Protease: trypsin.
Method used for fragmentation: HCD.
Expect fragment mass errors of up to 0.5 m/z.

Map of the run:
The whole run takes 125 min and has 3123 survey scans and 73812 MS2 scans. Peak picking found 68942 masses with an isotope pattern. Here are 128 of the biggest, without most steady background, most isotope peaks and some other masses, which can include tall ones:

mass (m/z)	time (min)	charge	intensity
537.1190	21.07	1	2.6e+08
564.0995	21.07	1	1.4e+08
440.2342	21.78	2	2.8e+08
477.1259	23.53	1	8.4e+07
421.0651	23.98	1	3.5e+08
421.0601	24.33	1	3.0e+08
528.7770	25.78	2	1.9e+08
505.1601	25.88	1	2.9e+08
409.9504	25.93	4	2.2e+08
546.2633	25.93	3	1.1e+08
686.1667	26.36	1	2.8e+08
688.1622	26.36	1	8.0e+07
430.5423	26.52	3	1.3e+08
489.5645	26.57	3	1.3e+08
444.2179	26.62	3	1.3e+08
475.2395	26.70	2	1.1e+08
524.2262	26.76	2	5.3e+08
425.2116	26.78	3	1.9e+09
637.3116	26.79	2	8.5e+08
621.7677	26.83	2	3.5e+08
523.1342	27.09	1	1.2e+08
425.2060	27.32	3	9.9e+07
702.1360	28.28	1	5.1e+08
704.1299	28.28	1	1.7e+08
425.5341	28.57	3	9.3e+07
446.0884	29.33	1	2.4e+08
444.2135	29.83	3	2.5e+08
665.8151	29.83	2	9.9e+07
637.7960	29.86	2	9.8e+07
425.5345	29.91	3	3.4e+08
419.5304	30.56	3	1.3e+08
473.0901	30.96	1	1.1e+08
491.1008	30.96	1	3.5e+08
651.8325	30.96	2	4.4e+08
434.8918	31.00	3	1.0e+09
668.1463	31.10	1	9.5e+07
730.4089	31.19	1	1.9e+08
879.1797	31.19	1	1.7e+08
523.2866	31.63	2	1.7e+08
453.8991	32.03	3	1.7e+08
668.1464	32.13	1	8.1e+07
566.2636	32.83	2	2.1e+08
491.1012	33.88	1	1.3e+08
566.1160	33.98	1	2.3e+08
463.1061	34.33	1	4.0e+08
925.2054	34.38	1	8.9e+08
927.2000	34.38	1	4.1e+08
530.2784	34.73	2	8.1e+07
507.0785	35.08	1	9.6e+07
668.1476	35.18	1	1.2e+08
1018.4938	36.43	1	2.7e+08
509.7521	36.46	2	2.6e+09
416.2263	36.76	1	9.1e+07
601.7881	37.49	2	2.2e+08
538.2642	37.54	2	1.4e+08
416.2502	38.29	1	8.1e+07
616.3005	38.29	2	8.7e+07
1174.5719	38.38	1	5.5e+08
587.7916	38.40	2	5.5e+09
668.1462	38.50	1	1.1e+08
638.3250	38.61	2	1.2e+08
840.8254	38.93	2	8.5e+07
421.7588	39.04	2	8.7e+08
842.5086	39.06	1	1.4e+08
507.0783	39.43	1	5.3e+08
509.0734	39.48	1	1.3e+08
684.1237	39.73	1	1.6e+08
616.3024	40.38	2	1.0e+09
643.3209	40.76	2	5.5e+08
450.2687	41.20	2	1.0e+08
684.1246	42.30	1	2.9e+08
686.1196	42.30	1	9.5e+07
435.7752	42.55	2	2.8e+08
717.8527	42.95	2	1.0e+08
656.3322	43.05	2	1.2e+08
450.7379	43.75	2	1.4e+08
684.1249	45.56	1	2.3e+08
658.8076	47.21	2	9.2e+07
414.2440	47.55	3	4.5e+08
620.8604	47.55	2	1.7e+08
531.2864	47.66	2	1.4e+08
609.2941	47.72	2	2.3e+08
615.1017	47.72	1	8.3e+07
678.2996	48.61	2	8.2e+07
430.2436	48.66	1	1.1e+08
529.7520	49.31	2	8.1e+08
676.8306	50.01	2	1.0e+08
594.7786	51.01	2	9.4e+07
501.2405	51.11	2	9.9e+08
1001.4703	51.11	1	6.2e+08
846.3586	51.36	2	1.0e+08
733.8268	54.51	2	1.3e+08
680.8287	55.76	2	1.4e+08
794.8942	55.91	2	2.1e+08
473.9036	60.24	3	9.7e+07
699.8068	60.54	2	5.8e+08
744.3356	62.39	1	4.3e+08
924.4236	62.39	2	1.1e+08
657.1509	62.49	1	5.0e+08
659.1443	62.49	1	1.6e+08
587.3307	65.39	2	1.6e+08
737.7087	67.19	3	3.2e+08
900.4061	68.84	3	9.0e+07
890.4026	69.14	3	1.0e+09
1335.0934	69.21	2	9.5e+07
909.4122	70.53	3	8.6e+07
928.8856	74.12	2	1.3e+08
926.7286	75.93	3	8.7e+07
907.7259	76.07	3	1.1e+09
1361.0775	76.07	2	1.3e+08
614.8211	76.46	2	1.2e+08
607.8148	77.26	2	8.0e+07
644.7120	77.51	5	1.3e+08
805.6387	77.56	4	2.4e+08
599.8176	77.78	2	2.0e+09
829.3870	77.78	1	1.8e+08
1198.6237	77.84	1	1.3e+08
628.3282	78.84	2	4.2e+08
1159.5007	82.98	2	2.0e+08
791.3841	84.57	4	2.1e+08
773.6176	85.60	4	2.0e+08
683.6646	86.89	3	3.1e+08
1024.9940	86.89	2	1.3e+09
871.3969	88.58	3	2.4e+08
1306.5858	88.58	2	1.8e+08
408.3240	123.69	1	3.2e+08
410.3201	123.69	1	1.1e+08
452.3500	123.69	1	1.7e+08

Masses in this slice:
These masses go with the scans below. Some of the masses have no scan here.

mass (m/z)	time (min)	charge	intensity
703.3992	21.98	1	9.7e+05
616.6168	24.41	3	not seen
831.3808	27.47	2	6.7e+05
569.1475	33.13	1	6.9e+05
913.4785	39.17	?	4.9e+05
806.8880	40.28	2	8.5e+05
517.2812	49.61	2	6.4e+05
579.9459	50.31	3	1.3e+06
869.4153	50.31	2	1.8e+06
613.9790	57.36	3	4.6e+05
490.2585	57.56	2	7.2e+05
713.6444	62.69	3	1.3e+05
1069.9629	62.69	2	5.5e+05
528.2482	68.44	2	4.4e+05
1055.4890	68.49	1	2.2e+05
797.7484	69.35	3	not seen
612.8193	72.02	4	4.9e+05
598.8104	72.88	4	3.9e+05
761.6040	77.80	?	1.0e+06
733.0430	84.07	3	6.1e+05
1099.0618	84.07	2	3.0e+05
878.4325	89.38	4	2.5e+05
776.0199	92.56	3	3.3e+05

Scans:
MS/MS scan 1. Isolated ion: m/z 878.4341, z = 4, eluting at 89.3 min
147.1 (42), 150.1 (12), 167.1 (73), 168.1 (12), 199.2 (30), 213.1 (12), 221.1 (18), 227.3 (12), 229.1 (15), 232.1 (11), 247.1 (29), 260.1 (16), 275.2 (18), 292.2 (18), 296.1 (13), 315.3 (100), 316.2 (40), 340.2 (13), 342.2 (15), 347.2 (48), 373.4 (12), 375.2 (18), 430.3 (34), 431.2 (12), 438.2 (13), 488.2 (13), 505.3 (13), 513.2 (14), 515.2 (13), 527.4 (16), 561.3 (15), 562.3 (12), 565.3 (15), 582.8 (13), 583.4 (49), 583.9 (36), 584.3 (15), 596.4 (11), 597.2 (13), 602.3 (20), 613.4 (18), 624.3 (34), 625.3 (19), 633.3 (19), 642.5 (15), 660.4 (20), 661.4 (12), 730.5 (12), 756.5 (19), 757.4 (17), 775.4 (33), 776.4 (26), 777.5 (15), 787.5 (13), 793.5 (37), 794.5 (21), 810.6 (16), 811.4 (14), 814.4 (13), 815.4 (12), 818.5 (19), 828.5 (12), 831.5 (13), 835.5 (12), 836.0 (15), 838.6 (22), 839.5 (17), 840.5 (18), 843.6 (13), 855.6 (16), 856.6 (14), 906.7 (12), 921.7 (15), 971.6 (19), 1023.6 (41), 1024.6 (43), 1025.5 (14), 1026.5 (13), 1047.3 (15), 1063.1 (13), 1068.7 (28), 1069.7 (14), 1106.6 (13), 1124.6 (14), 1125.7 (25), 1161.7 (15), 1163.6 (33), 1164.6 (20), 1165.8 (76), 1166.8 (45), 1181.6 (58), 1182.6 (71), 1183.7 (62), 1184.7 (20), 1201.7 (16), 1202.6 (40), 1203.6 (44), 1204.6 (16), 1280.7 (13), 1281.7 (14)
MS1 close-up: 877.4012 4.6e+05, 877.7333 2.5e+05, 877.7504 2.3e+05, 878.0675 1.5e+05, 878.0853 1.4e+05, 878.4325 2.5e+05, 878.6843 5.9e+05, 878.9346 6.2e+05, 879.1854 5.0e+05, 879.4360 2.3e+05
Candidate peptides:
  (cam)-HPPEDGKPNYLNC(cam)YVYGFHPPQIEIDLLK (50%)
  H(cam)PPEDGKPNYLNC(cam)YVYGFHPPQIEIDLLK (35%)
  none of these (15%)
Assignments for the first candidate:
| m/z | ion |
|---|---|
| 147.1 | y1 +K |
| 373.4 | y3 +LL |
| 488.2 | y4 +D |
| 730.5 | y6 +EI |
| 843.6 | y7 +I |
| 971.6 | y8 +Q |
| 1068.7 | y9 +P |
| 1165.8 | y10 +P |
| 835.5 | y14++ |
| 292.2 | b2 +(cam)-HP |
| 633.3 | b5 +PED |
| 818.5 | b7 +GK |
| 921.7 | b15++ |
| 167.1 | a1 |
| 260.1 | y2 or b4++ |
| 583.4 | y10++ or y5-H2O |
| 1069.7 | y9 isotope |
| 1166.8 | y10 isotope |

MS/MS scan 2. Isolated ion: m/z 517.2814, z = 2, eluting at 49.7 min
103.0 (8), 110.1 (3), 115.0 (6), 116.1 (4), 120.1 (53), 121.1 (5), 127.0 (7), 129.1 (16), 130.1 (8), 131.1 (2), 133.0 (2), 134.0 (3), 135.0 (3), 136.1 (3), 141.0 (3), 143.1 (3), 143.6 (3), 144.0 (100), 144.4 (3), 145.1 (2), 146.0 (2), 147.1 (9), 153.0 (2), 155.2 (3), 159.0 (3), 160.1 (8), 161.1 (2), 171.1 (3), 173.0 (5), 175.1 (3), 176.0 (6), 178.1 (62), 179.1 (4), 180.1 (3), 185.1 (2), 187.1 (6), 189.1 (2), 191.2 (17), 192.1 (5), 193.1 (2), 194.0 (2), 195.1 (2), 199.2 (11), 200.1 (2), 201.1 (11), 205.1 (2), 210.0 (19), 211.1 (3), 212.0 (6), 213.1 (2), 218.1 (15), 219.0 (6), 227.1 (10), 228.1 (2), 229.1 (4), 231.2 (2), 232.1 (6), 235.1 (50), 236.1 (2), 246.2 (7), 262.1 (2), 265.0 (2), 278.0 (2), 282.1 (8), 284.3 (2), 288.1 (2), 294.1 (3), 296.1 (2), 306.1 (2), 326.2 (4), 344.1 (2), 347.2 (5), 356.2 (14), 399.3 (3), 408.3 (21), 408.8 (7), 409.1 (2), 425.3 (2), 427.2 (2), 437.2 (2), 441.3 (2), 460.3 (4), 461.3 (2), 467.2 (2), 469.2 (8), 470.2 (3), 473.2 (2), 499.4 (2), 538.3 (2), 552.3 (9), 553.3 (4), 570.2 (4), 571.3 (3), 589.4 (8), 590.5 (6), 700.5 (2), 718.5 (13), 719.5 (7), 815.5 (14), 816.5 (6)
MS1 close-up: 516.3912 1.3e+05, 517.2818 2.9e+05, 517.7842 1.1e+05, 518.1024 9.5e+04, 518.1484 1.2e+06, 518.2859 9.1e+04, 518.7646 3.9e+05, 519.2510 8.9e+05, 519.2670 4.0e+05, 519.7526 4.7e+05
Candidate peptides:
  FAPEELTVK (99%)
Assignments:
| m/z | ion |
|---|---|
| 147.1 | y1 +K |
| 246.2 | y2 +V |
| 347.2 | y3 +T |
| 460.3 | y4 +L |
| 589.4 | y5 +E |
| 718.5 | y6 +E |
| 815.5 | y7 +P |
| 408.3 | y7++ |
| 129.1 | y1-H2O |
| 700.5 | y6-H2O |
| 201.1 | b2-H2O |
| 191.2 | a2 |
| 719.5 | y6 isotope |
| 816.5 | y7 isotope |

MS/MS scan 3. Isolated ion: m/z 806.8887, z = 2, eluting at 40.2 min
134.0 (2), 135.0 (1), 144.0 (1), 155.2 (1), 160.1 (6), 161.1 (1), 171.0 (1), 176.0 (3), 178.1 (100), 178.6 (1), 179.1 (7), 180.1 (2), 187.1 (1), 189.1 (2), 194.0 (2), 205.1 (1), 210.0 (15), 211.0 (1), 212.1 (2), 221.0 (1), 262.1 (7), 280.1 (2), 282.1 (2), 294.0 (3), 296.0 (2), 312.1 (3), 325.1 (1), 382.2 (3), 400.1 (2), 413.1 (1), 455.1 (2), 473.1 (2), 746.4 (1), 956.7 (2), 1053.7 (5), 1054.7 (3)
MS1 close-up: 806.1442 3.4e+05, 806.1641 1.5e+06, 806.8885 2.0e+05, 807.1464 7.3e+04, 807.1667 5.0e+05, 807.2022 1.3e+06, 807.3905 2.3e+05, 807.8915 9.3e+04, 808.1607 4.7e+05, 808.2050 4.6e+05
Candidate peptides:
  EEATEPPLGEGGVEAK (60%)
  none of these (40%)
Assignments:
| m/z | ion |
|---|---|
| 956.7 | y10 |
| 312.1 | b3-H2O |

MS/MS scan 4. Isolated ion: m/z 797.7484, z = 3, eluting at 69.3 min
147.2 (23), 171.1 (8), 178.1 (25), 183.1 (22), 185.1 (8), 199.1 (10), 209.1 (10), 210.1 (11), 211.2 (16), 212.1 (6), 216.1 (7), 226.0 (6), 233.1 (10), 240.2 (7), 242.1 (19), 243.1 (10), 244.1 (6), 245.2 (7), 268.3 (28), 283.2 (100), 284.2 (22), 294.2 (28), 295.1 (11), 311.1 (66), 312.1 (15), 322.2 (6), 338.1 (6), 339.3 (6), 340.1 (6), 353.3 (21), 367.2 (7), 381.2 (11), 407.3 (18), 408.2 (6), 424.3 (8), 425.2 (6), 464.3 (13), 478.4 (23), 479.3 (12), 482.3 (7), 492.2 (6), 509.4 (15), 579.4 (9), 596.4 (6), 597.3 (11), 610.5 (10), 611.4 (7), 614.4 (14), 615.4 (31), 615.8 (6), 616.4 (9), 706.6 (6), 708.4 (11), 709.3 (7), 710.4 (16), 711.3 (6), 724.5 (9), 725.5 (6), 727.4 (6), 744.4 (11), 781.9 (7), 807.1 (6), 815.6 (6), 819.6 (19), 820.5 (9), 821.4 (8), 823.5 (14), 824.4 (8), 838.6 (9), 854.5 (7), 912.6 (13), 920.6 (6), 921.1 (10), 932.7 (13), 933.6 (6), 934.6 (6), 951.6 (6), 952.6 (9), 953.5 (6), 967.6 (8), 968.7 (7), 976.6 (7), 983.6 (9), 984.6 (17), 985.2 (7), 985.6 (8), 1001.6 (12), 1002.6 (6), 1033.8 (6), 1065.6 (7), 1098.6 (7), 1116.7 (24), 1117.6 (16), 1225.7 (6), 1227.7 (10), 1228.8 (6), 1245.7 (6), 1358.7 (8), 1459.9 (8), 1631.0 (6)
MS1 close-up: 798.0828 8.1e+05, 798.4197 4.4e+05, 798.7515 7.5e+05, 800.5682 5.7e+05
Candidate peptides:
  YFIKPLGLTNQDEQEHALFK (99%)
Assignments:
| m/z | ion |
|---|---|
| 147.2 | y1 +K |
| 294.2 | y2 +F |
| 407.3 | y3 +L |
| 478.4 | y4 +A |
| 615.4 | y5 +H |
| 744.4 | y6 +E |
| 1001.6 | y8 +EQ |
| 1116.7 | y9 +D |
| 1358.7 | y11 +NQ |
| 920.6 | y16++ |
| 311.1 | b2 +YF |
| 424.3 | b3 +I |
| 819.6 | b7 |
| 932.7 | b8 +L |
| 1033.8 | b9 +T |
| 597.3 | y5-H2O |
| 727.4 | y6-NH3 |
| 854.5 | y7-H2O |
| 983.6 | y8-H2O |
| 1098.6 | y9-H2O |
| 283.2 | a2 |
| 408.2 | y3 isotope |
| 820.5 | b7 isotope |
| 933.6 | b8 isotope |
| 1002.6 | y8 isotope |
| 1117.6 | y9 isotope |

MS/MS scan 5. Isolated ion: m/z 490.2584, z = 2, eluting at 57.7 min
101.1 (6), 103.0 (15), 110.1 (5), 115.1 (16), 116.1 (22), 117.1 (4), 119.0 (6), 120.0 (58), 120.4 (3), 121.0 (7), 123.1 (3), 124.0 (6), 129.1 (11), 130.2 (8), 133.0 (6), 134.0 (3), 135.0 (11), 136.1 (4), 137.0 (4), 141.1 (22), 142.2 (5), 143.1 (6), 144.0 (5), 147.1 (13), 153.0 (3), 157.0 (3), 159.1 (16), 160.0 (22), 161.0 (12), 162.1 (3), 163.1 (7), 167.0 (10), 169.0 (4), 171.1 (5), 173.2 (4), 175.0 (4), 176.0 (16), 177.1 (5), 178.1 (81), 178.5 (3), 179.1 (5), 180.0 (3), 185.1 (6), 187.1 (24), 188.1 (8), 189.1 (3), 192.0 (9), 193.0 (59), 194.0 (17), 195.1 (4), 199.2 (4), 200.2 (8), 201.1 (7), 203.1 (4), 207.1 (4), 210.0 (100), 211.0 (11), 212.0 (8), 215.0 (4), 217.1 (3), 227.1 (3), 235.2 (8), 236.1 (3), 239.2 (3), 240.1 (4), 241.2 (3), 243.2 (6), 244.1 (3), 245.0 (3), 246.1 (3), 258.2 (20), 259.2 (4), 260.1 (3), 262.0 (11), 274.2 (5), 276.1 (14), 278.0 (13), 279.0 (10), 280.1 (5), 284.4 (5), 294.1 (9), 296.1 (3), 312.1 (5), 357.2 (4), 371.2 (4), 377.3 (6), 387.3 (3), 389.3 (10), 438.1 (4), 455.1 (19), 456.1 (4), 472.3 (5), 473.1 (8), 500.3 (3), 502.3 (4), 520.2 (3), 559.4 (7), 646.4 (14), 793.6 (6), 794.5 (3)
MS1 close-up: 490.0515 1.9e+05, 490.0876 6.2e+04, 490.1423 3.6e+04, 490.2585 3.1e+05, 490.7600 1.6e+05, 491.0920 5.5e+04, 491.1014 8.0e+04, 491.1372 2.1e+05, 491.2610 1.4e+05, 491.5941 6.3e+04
Candidate peptides:
  ADFSGLLEK (99%)
Assignments:
| m/z | ion |
|---|---|
| 147.1 | y1 +K |
| 276.1 | y2 +E |
| 389.3 | y3 +L |
| 502.3 | y4 +L |
| 559.4 | y5 +G |
| 646.4 | y6 +S |
| 187.1 | b2 +AD |
| 129.1 | y1-H2O |
| 258.2 | y2-H2O |
| 169.0 | b2-H2O |
| 159.1 | a2 |
| 120.0 | imm F |

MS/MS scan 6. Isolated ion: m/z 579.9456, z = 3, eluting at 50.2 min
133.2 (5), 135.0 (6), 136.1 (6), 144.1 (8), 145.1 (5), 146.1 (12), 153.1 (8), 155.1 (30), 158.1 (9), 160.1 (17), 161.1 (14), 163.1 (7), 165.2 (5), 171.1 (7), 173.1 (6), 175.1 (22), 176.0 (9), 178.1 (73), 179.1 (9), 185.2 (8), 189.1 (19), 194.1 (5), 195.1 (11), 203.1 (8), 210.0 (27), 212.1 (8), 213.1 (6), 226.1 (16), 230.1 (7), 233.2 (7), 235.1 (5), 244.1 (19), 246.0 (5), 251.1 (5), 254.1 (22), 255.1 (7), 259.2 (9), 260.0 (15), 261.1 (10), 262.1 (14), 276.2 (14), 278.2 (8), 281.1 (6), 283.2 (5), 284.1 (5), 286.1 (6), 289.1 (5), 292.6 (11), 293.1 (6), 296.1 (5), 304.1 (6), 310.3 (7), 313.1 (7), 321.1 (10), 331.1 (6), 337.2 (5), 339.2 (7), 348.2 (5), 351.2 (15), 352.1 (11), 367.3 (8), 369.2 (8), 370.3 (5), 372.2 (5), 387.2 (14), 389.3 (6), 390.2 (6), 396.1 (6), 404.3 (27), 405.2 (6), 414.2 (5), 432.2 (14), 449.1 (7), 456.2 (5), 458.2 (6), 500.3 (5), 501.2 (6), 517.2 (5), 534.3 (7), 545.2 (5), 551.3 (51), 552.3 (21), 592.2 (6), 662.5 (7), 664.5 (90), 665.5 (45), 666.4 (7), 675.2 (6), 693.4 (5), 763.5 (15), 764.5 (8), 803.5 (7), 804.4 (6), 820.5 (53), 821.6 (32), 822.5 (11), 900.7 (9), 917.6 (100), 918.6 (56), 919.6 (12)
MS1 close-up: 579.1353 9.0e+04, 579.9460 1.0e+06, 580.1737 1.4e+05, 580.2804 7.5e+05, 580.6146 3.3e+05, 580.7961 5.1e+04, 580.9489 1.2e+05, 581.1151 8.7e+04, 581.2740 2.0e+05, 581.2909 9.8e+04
Candidate peptides:
  TSDQC(cam)TQPGVIFQTR (99%)
Assignments:
| m/z | ion |
|---|---|
| 175.1 | y1 +R |
| 404.3 | y3 +QT |
| 551.3 | y4 +F |
| 664.5 | y5 +I |
| 763.5 | y6 +V |
| 820.5 | y7 +G |
| 917.6 | y8 +P |
| 189.1 | b2 +TS |
| 304.1 | b3 +D |
| 432.2 | b4 +Q |
| 592.2 | b5 +C(cam) |
| 693.4 | b6 +T |
| 158.1 | y1-NH3 |
| 259.2 | y2-NH3 |
| 387.2 | y3-NH3 |
| 276.2 | y2 or a3 |
| 405.2 | y3 isotope |
| 552.3 | y4 isotope |
| 665.5 | y5 isotope |
| 764.5 | y6 isotope |
| 821.6 | y7 isotope |
| 918.6 | y8 isotope |

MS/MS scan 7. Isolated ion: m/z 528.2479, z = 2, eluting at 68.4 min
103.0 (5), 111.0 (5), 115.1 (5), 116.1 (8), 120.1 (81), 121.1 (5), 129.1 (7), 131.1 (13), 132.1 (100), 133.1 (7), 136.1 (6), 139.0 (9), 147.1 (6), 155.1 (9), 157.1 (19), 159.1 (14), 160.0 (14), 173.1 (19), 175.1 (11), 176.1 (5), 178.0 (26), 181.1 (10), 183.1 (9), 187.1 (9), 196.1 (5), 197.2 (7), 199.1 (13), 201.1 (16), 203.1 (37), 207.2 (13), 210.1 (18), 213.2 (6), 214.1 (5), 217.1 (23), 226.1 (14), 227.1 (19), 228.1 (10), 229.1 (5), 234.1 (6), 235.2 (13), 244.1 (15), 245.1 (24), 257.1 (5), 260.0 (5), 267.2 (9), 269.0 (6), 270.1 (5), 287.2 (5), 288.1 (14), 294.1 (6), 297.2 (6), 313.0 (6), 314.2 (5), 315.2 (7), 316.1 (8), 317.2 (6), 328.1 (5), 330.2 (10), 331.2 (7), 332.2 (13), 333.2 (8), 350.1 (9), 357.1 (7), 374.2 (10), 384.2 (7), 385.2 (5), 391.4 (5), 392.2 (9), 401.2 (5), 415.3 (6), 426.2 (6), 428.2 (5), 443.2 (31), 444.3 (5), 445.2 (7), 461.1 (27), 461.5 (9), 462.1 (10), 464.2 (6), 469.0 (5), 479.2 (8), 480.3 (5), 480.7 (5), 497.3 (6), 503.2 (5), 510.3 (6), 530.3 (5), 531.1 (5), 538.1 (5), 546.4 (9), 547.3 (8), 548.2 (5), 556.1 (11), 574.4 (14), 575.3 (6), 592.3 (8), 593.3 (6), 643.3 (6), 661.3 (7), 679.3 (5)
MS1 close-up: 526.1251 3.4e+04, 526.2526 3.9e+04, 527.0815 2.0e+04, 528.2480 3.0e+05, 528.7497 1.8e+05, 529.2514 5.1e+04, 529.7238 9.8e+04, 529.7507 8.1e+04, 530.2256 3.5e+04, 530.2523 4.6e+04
Candidate peptides:
  EDFSLSSSAL (99%)
Assignments:
| m/z | ion |
|---|---|
| 132.1 | y1 +L |
| 203.1 | y2 +A |
| 464.2 | y5 +SSS |
| 245.1 | b2 +ED |
| 392.2 | b3 +F |
| 479.2 | b4 +S |
| 592.3 | b5 +L |
| 679.3 | b6 +S |
| 227.1 | b2-H2O |
| 374.2 | b3-H2O |
| 461.1 | b4-H2O |
| 661.3 | b6-H2O |
| 217.1 | a2 |
| 120.1 | imm F |

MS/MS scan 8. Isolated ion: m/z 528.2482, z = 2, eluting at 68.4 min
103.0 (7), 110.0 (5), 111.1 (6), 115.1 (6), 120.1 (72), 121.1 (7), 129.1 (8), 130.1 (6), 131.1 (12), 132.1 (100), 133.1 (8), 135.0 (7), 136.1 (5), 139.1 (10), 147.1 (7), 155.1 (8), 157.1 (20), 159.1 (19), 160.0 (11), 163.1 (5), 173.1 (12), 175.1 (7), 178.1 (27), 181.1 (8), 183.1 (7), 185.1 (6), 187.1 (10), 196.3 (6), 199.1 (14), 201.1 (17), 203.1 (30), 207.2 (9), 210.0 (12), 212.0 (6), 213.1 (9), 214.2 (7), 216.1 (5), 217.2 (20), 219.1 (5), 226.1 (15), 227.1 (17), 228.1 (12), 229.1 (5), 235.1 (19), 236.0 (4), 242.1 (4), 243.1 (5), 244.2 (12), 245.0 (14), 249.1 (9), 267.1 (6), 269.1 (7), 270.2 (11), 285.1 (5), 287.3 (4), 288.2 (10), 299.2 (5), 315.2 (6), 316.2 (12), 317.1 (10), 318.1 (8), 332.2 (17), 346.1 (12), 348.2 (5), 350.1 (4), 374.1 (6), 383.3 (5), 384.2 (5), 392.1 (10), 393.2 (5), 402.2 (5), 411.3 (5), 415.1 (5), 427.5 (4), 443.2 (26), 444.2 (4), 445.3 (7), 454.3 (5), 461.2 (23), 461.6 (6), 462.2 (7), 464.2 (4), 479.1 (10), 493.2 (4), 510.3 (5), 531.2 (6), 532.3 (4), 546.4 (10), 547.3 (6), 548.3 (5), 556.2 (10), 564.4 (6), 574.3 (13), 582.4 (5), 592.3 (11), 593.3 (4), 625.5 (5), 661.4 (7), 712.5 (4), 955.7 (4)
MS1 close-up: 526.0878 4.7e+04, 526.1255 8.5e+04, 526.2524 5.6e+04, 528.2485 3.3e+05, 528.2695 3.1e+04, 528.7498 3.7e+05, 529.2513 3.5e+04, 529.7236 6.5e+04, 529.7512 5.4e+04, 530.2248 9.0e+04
Same precursor as scan 7 and at about the same time. Shared peaks include that scan's b2, b3, b4, b5, y1, y2 and y5.
Candidate peptides:
  EDFSLSSSAL (99%)
Assignments:
| m/z | ion |
|---|---|
| 132.1 | y1 +L |
| 203.1 | y2 +A |
| 464.2 | y5 +SSS |
| 245.0 | b2 +ED |
| 392.1 | b3 +F |
| 479.1 | b4 +S |
| 592.3 | b5 +L |
| 185.1 | y2-H2O |
| 227.1 | b2-H2O |
| 374.1 | b3-H2O |
| 461.2 | b4-H2O |
| 574.3 | b5-H2O |
| 661.4 | b6-H2O |
| 217.2 | a2 |
| 120.1 | imm F |
| 593.3 | b5 isotope |

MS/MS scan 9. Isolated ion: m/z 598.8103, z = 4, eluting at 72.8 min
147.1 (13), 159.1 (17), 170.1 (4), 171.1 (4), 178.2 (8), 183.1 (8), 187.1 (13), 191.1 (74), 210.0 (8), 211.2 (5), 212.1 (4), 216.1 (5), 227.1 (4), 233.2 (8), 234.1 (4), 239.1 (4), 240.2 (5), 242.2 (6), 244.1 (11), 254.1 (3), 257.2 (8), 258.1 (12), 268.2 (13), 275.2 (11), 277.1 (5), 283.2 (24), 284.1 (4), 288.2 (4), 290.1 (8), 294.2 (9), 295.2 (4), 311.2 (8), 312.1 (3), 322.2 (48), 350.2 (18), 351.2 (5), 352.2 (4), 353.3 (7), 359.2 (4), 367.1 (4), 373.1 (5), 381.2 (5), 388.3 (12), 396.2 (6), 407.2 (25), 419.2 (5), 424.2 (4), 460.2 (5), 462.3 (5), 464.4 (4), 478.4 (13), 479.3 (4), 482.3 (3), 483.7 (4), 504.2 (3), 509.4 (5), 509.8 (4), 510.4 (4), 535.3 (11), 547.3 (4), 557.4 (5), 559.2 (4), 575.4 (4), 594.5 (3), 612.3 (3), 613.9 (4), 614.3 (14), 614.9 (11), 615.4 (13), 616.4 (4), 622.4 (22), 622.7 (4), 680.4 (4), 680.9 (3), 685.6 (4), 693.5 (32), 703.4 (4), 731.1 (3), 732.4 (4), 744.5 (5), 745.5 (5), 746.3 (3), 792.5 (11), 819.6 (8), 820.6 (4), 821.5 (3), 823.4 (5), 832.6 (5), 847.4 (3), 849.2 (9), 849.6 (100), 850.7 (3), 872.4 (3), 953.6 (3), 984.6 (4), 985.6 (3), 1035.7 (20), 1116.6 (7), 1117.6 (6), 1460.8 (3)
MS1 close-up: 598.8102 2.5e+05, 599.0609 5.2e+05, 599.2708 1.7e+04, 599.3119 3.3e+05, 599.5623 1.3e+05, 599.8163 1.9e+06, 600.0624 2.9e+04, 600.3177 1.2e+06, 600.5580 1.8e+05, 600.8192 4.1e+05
Relative to scan 4, the neutral mass is about 0.99 Da heavier. Recurring here: that scan's b2, b3, b7, y1, y2, y3, y4 and y9.
Candidate peptides:
  YFIKPLGLTN(deam)QDEQEHALFK (55%)
  YFIKPLGLTNQDEQ(deam)EHALFK (25%)
  YFIKPLGLTNQ(deam)DEQEHALFK (5%)
  none of these (15%)
Assignments for the first candidate:
| m/z | ion |
|---|---|
| 147.1 | y1 +K |
| 294.2 | y2 +F |
| 407.2 | y3 +L |
| 478.4 | y4 +A |
| 1116.6 | y9 |
| 680.4 | y11++ +N(deam)Q |
| 1460.8 | y12 +T |
| 311.2 | b2 +YF |
| 424.2 | b3 +I |
| 819.6 | b7 |
| 535.3 | b4-NH3 |
| 283.2 | a2 |
| 396.2 | a3 |
| 479.3 | y4 isotope |
| 820.6 | b7 isotope |
| 1117.6 | y9 isotope |

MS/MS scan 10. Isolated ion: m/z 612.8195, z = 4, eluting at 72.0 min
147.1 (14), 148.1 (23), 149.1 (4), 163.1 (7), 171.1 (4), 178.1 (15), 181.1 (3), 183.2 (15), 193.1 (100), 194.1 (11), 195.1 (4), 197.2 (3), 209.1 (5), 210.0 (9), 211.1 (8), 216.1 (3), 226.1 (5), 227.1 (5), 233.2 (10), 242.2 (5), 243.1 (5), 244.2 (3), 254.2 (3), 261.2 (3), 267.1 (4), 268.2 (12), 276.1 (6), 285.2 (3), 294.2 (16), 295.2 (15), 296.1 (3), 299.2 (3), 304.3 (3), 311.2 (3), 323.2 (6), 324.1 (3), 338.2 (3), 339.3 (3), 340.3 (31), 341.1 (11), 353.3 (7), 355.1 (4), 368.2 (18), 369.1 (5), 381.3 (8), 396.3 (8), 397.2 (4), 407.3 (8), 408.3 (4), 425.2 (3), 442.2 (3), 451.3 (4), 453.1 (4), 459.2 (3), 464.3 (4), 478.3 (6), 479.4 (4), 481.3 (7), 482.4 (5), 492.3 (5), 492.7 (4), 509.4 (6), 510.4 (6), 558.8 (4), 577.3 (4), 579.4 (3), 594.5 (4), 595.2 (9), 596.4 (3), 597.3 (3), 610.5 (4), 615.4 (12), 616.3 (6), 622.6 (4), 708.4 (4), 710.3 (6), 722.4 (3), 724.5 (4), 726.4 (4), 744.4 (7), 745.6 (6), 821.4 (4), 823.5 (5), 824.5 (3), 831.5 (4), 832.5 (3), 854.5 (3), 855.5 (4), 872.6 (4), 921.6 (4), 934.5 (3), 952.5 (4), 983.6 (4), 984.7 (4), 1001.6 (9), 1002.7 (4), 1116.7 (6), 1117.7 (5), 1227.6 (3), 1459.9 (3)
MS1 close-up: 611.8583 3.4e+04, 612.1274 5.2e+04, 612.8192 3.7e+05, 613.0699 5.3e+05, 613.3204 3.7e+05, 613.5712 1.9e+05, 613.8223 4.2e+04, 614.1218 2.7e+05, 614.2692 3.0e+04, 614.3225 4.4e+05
Against scan 4, this peptide measures about 57.03 Da heavier. Recurring here: scan 4's y1, y2, y3, y4, y5, y6, y8 and y9. Moved by the same mass: scan 4's b2 to 368.2, b3 to 481.3.
Candidate peptides:
  (cam)-YFIKPLGLTNQDEQEHALFK (75%)
  none of these (25%)
Assignments:
| m/z | ion |
|---|---|
| 147.1 | y1 +K |
| 294.2 | y2 +F |
| 407.3 | y3 +L |
| 478.3 | y4 +A |
| 615.4 | y5 +H |
| 744.4 | y6 +E |
| 872.6 | y7 +Q |
| 1001.6 | y8 +E |
| 1116.7 | y9 +D |
| 368.2 | b2 +(cam)-YF |
| 481.3 | b3 +I |
| 724.5 | b12++ |
| 726.4 | y6-H2O |
| 854.5 | y7-H2O |
| 855.5 | y7-NH3 |
| 983.6 | y8-H2O |
| 193.1 | a1 |
| 340.3 | a2 |
| 369.1 | b2 isotope |
| 616.3 | y5 isotope |
| 1002.7 | y8 isotope |
| 1117.7 | y9 isotope |

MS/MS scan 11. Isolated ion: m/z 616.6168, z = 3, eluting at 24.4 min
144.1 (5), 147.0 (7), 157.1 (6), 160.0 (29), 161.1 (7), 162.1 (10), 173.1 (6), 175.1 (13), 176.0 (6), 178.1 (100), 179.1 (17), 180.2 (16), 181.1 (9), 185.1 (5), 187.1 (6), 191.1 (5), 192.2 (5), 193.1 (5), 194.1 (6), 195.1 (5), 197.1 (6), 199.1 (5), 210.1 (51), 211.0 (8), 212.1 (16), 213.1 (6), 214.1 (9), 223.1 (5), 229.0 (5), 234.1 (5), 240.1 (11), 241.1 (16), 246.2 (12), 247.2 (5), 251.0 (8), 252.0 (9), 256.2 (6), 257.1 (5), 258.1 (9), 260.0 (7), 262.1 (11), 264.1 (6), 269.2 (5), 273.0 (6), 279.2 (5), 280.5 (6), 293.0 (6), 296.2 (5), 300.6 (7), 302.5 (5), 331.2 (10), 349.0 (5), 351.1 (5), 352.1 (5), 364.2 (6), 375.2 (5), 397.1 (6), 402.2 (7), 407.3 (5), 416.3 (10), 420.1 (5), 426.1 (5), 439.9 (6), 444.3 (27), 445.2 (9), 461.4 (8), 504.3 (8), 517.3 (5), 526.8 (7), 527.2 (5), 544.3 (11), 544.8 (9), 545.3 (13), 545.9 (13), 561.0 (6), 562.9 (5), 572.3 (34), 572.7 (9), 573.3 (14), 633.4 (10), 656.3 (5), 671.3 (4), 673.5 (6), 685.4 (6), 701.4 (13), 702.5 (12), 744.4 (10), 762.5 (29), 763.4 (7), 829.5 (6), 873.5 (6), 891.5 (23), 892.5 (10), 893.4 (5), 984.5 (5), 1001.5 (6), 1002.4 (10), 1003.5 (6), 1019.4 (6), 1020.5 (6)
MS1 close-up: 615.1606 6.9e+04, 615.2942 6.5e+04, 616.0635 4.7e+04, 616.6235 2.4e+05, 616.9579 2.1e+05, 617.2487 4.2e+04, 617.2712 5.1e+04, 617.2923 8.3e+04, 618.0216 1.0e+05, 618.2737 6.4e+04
Candidate peptides:
  RSSLQEQQEEEEEAR (99%)
Assignments:
| m/z | ion |
|---|---|
| 175.1 | y1 +R |
| 246.2 | y2 +A |
| 375.2 | y3 +E |
| 504.3 | y4 +E |
| 633.4 | y5 +E |
| 762.5 | y6 +E |
| 891.5 | y7 +E |
| 1019.4 | y8 +Q |
| 331.2 | b3 +RSS |
| 444.3 | b4 +L |
| 572.3 | b5 +Q |
| 701.4 | b6 +E |
| 829.5 | b7 +Q |
| 744.4 | y6-H2O |
| 1002.4 | y8-NH3 |
| 416.3 | a4 |
| 445.2 | b4 isotope |
| 763.4 | y6 isotope |
| 892.5 | y7 isotope |
| 1003.5 | y8-NH3 isotope |

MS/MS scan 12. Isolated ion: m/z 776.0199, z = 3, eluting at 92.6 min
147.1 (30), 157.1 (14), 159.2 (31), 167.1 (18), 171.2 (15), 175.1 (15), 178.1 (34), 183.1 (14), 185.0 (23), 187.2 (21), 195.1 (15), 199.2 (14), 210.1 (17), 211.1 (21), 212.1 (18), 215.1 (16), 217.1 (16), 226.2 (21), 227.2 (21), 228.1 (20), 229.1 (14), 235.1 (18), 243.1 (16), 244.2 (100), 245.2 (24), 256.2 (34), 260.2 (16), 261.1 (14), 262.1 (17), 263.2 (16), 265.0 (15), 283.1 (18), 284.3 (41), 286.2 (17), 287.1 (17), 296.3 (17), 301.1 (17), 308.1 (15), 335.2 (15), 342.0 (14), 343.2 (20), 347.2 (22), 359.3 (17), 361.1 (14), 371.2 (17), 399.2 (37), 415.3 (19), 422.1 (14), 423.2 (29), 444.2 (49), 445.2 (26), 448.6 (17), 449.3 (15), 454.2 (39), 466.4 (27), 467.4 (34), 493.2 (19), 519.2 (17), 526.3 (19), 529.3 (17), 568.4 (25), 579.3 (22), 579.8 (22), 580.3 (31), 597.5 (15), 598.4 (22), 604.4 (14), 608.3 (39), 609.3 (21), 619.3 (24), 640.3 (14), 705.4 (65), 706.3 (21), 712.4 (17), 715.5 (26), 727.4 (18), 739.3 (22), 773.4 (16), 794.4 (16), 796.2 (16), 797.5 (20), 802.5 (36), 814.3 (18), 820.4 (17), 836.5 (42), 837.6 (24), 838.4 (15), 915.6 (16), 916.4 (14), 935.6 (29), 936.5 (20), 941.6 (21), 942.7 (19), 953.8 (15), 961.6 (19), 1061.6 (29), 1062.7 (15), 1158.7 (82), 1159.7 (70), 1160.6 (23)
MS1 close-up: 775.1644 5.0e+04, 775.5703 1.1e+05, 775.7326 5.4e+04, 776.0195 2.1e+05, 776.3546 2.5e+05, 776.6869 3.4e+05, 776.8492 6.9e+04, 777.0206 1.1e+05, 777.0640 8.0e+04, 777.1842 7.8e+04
Candidate peptides:
  GC(cam)C(cam)FDSSVVGVPWC(cam)FNPLPK (99%)
Assignments:
| m/z | ion |
|---|---|
| 147.1 | y1 +K |
| 244.2 | y2 +P |
| 454.2 | y4 +PL |
| 568.4 | y5 +N |
| 715.5 | y6 +F |
| 1061.6 | y8 +WC(cam) |
| 1158.7 | y9 +P |
| 640.3 | b5 |
| 727.4 | b6 +S |
| 814.3 | b7 +S |
| 227.2 | y2-NH3 |
| 159.2 | imm W |
| 1062.7 | y8 isotope |
| 1159.7 | y9 isotope |

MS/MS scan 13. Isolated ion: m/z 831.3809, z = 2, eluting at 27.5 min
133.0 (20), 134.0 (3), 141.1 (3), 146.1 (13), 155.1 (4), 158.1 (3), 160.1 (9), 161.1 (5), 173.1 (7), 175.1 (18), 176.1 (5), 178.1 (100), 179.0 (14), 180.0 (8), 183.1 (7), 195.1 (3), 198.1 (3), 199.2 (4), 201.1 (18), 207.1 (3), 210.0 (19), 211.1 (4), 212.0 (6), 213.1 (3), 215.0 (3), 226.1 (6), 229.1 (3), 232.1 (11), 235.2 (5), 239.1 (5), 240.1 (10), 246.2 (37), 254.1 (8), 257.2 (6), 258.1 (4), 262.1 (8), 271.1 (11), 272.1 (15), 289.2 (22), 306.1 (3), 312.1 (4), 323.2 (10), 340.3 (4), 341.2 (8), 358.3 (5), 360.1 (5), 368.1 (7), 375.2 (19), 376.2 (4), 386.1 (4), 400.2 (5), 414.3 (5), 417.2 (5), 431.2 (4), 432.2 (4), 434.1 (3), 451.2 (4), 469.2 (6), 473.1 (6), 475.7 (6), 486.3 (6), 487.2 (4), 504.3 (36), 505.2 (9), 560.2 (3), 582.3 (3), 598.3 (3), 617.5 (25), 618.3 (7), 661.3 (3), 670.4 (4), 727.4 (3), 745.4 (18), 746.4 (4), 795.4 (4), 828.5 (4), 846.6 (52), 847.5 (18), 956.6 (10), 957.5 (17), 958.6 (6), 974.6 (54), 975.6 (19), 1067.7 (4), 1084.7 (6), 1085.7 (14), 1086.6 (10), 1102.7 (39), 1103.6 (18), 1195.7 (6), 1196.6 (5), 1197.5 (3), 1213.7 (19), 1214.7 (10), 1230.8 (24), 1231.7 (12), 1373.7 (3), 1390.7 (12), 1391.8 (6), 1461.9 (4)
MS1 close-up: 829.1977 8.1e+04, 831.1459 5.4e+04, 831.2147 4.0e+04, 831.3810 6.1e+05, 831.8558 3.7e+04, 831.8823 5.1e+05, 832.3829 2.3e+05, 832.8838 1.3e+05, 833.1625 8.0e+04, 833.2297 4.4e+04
Candidate peptides:
  EAAC(cam)QQQTQIEEAR (99%)
Assignments:
| m/z | ion |
|---|---|
| 175.1 | y1 +R |
| 246.2 | y2 +A |
| 375.2 | y3 +E |
| 504.3 | y4 +E |
| 617.5 | y5 +I |
| 745.4 | y6 +Q |
| 846.6 | y7 +T |
| 974.6 | y8 +Q |
| 1102.7 | y9 +Q |
| 1230.8 | y10 +Q |
| 1390.7 | y11 +C(cam) |
| 201.1 | b2 +EA |
| 272.1 | b3 +A |
| 432.2 | b4 +C(cam) |
| 560.2 | b5 +Q |
| 158.1 | y1-NH3 |
| 358.3 | y3-NH3 |
| 486.3 | y4-H2O |
| 727.4 | y6-H2O |
| 828.5 | y7-H2O |
| 956.6 | y8-H2O |
| 957.5 | y8-NH3 |
| 1084.7 | y9-H2O |
| 1085.7 | y9-NH3 |
| 1213.7 | y10-NH3 |
| 1373.7 | y11-NH3 |
| 183.1 | b2-H2O |
| 254.1 | b3-H2O |
| 414.3 | b4-H2O |
| 670.4 | b6-H2O |
| 173.1 | a2 |
| 376.2 | y3 isotope |
| 505.2 | y4 isotope |
| 618.3 | y5 isotope |
| 746.4 | y6 isotope |
| 847.5 | y7 isotope |
| 958.6 | y8-NH3 isotope |
| 975.6 | y8 isotope |
| 1086.6 | y9-NH3 isotope |
| 1103.6 | y9 isotope |
| 1214.7 | y10-NH3 isotope |
| 1231.7 | y10 isotope |
| 1391.8 | y11 isotope |

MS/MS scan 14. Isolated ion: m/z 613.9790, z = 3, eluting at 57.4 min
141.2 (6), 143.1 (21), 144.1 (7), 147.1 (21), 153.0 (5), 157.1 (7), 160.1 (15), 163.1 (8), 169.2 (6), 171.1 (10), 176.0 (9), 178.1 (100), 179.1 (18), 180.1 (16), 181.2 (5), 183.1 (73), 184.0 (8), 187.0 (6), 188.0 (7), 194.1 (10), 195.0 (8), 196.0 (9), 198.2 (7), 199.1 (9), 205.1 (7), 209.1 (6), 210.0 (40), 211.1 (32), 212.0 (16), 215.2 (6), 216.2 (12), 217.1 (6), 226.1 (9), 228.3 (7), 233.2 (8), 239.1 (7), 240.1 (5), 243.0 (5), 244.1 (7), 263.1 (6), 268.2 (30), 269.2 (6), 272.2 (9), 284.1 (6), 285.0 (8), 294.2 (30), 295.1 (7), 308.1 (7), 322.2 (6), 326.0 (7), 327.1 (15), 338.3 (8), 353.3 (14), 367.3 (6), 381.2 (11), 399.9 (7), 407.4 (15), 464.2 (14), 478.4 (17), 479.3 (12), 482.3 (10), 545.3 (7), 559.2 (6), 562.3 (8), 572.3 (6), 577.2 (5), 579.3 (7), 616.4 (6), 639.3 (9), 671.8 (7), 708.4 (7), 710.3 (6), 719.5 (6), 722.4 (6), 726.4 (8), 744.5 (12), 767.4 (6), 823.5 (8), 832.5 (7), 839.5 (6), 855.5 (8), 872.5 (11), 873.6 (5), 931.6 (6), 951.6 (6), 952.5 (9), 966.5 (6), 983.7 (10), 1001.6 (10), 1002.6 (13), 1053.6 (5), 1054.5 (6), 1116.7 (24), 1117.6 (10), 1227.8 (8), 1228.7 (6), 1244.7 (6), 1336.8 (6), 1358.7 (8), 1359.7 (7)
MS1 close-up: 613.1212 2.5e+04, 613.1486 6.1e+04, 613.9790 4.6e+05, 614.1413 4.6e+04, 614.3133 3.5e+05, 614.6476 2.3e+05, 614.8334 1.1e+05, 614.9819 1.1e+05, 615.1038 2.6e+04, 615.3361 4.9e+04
Relative to scan 4, the neutral mass is about 551.31 Da lighter. Recurring here: that scan's y1, y2, y3, y4, y6, y8, y9 and y11. Moved by the same mass: scan 4's b7 to 268.2 (b3 here), b8 to 381.2 (b4 here), b9 to 482.3 (b5 here).
Candidate peptides:
  PLGLTNQDEQEHALFK (99%)
Assignments:
| m/z | ion |
|---|---|
| 147.1 | y1 +K |
| 294.2 | y2 +F |
| 407.4 | y3 +L |
| 478.4 | y4 +A |
| 744.5 | y6 +EH |
| 872.5 | y7 +Q |
| 1001.6 | y8 +E |
| 1116.7 | y9 +D |
| 1244.7 | y10 +Q |
| 1358.7 | y11 +N |
| 268.2 | b3 +PLG |
| 381.2 | b4 +L |
| 482.3 | b5 +T |
| 839.5 | b8 +NQD |
| 726.4 | y6-H2O |
| 855.5 | y7-NH3 |
| 579.3 | b6-NH3 |
| 183.1 | a2 |
| 353.3 | a4 |
| 873.6 | y7 isotope |
| 1117.6 | y9 isotope |
| 1359.7 | y11 isotope |

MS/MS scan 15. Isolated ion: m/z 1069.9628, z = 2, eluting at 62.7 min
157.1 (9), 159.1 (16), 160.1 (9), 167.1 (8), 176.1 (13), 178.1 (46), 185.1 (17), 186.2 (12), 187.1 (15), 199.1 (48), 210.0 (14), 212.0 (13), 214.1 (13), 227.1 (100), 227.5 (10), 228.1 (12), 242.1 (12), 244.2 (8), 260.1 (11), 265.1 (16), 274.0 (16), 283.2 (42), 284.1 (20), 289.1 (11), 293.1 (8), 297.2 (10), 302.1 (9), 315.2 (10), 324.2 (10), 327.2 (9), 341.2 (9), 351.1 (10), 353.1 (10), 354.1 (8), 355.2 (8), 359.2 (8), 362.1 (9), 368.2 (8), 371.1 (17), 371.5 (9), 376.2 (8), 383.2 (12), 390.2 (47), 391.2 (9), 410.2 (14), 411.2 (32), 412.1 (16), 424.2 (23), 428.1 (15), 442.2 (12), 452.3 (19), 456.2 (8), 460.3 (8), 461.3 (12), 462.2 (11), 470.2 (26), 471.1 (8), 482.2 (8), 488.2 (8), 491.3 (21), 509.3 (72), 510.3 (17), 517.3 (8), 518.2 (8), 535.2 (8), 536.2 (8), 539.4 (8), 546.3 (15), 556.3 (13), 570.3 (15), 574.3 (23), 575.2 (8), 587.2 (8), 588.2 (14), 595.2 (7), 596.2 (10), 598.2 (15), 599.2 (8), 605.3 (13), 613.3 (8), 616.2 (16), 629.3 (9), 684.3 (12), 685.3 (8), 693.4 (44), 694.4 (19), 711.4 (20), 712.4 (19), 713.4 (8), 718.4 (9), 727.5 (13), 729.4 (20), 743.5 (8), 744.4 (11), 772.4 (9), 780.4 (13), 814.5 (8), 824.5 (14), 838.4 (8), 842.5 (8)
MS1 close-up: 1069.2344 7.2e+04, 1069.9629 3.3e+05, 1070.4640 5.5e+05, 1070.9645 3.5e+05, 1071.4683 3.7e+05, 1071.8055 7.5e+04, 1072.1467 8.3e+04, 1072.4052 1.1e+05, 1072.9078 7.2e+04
Candidate peptides:
  EGDSVQLLC(cam)QGDGSPSPEYT (99%)
Assignments:
| m/z | ion |
|---|---|
| 283.2 | y2 +YT |
| 509.3 | y4 +PE |
| 596.2 | y5 +S |
| 693.4 | y6 +P |
| 780.4 | y7 +S |
| 187.1 | b2 +EG |
| 302.1 | b3 +D |
| 488.2 | b5 +SV |
| 616.2 | b6 +Q |
| 729.4 | b7 +L |
| 842.5 | b8 +L |
| 491.3 | y4-H2O |
| 371.1 | b4-H2O |
| 470.2 | b5-H2O |
| 598.2 | b6-H2O |
| 711.4 | b7-H2O |
| 824.5 | b8-H2O |
| 159.1 | a2 |
| 460.3 | a5 |
| 814.5 | a8 |
| 471.1 | b5-H2O isotope |
| 510.3 | y4 isotope |
| 694.4 | y6 isotope |

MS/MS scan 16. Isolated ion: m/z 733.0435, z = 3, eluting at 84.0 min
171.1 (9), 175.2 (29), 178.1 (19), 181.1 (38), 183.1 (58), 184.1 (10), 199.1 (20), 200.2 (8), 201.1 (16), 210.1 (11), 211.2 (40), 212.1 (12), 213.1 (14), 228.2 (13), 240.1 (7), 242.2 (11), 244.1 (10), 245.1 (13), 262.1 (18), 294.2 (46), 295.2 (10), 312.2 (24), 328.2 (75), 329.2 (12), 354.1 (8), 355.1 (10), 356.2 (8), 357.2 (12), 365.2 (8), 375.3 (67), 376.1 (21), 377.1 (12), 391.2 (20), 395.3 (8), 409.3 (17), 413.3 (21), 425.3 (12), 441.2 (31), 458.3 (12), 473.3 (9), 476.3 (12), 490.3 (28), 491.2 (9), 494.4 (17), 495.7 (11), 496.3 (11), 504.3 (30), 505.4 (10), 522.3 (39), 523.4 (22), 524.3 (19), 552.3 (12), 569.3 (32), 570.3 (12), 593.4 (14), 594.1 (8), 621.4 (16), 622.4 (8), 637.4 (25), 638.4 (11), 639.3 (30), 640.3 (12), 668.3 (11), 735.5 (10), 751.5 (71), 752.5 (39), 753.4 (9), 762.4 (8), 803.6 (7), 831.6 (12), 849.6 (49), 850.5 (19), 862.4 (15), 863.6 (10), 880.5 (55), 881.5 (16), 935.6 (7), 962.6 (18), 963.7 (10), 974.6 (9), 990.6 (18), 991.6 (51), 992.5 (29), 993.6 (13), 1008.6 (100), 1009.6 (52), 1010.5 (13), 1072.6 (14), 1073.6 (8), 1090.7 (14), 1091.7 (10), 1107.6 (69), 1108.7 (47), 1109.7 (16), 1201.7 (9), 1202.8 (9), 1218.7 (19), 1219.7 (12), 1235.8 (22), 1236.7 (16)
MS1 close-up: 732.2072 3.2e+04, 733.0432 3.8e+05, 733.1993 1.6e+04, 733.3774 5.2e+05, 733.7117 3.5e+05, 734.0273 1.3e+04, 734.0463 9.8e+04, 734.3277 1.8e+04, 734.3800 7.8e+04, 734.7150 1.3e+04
Candidate peptides:
  PLPTLPDDIQVQENFDLSR (99%)
Assignments:
| m/z | ion |
|---|---|
| 175.2 | y1 +R |
| 375.3 | y3 +LS |
| 490.3 | y4 +D |
| 637.4 | y5 +F |
| 751.5 | y6 +N |
| 880.5 | y7 +E |
| 1008.6 | y8 +Q |
| 1107.6 | y9 +V |
| 1235.8 | y10 +Q |
| 211.2 | b2 +PL |
| 409.3 | b4 +PT |
| 522.3 | b5 +L |
| 849.6 | b8 +PDD |
| 962.6 | b9 +I |
| 1090.7 | b10 +Q |
| 862.4 | y7-H2O |
| 183.1 | a2 |
| 494.4 | a5 |
| 376.1 | y3 isotope |
| 491.2 | y4 isotope |
| 638.4 | y5 isotope |
| 752.5 | y6 isotope |
| 850.5 | b8 isotope |
| 863.6 | y7-H2O isotope |
| 881.5 | y7 isotope |
| 963.7 | b9 isotope |
| 1009.6 | y8 isotope |
| 1091.7 | b10 isotope |
| 1108.7 | y9 isotope |
| 1236.7 | y10 isotope |

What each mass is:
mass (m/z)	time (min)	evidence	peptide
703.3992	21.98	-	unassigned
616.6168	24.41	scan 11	RSSLQEQQEEEEEAR
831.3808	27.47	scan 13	EAAC(cam)QQQTQIEEAR
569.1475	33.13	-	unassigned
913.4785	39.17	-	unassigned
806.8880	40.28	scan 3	EEATEPPLGEGGVEAK (uncertain)
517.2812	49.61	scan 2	FAPEELTVK
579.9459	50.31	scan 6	TSDQC(cam)TQPGVIFQTR
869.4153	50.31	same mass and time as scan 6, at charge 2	TSDQC(cam)TQPGVIFQTR
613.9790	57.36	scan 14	PLGLTNQDEQEHALFK
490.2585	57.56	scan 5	ADFSGLLEK
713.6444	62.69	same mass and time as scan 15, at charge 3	EGDSVQLLC(cam)QGDGSPSPEYT
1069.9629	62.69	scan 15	EGDSVQLLC(cam)QGDGSPSPEYT
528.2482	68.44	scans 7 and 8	EDFSLSSSAL
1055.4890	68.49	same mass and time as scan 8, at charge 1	EDFSLSSSAL
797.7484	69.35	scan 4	YFIKPLGLTNQDEQEHALFK
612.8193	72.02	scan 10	(cam)-YFIKPLGLTNQDEQEHALFK (uncertain)
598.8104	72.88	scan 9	YFIKPLGLTN(deam)QDEQEHALFK (site uncertain)
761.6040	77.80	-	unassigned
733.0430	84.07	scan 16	PLPTLPDDIQVQENFDLSR
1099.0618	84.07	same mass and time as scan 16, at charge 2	PLPTLPDDIQVQENFDLSR
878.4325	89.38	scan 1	(cam)-HPPEDGKPNYLNC(cam)YVYGFHPPQIEIDLLK (site uncertain)
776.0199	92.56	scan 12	GC(cam)C(cam)FDSSVVGVPWC(cam)FNPLPK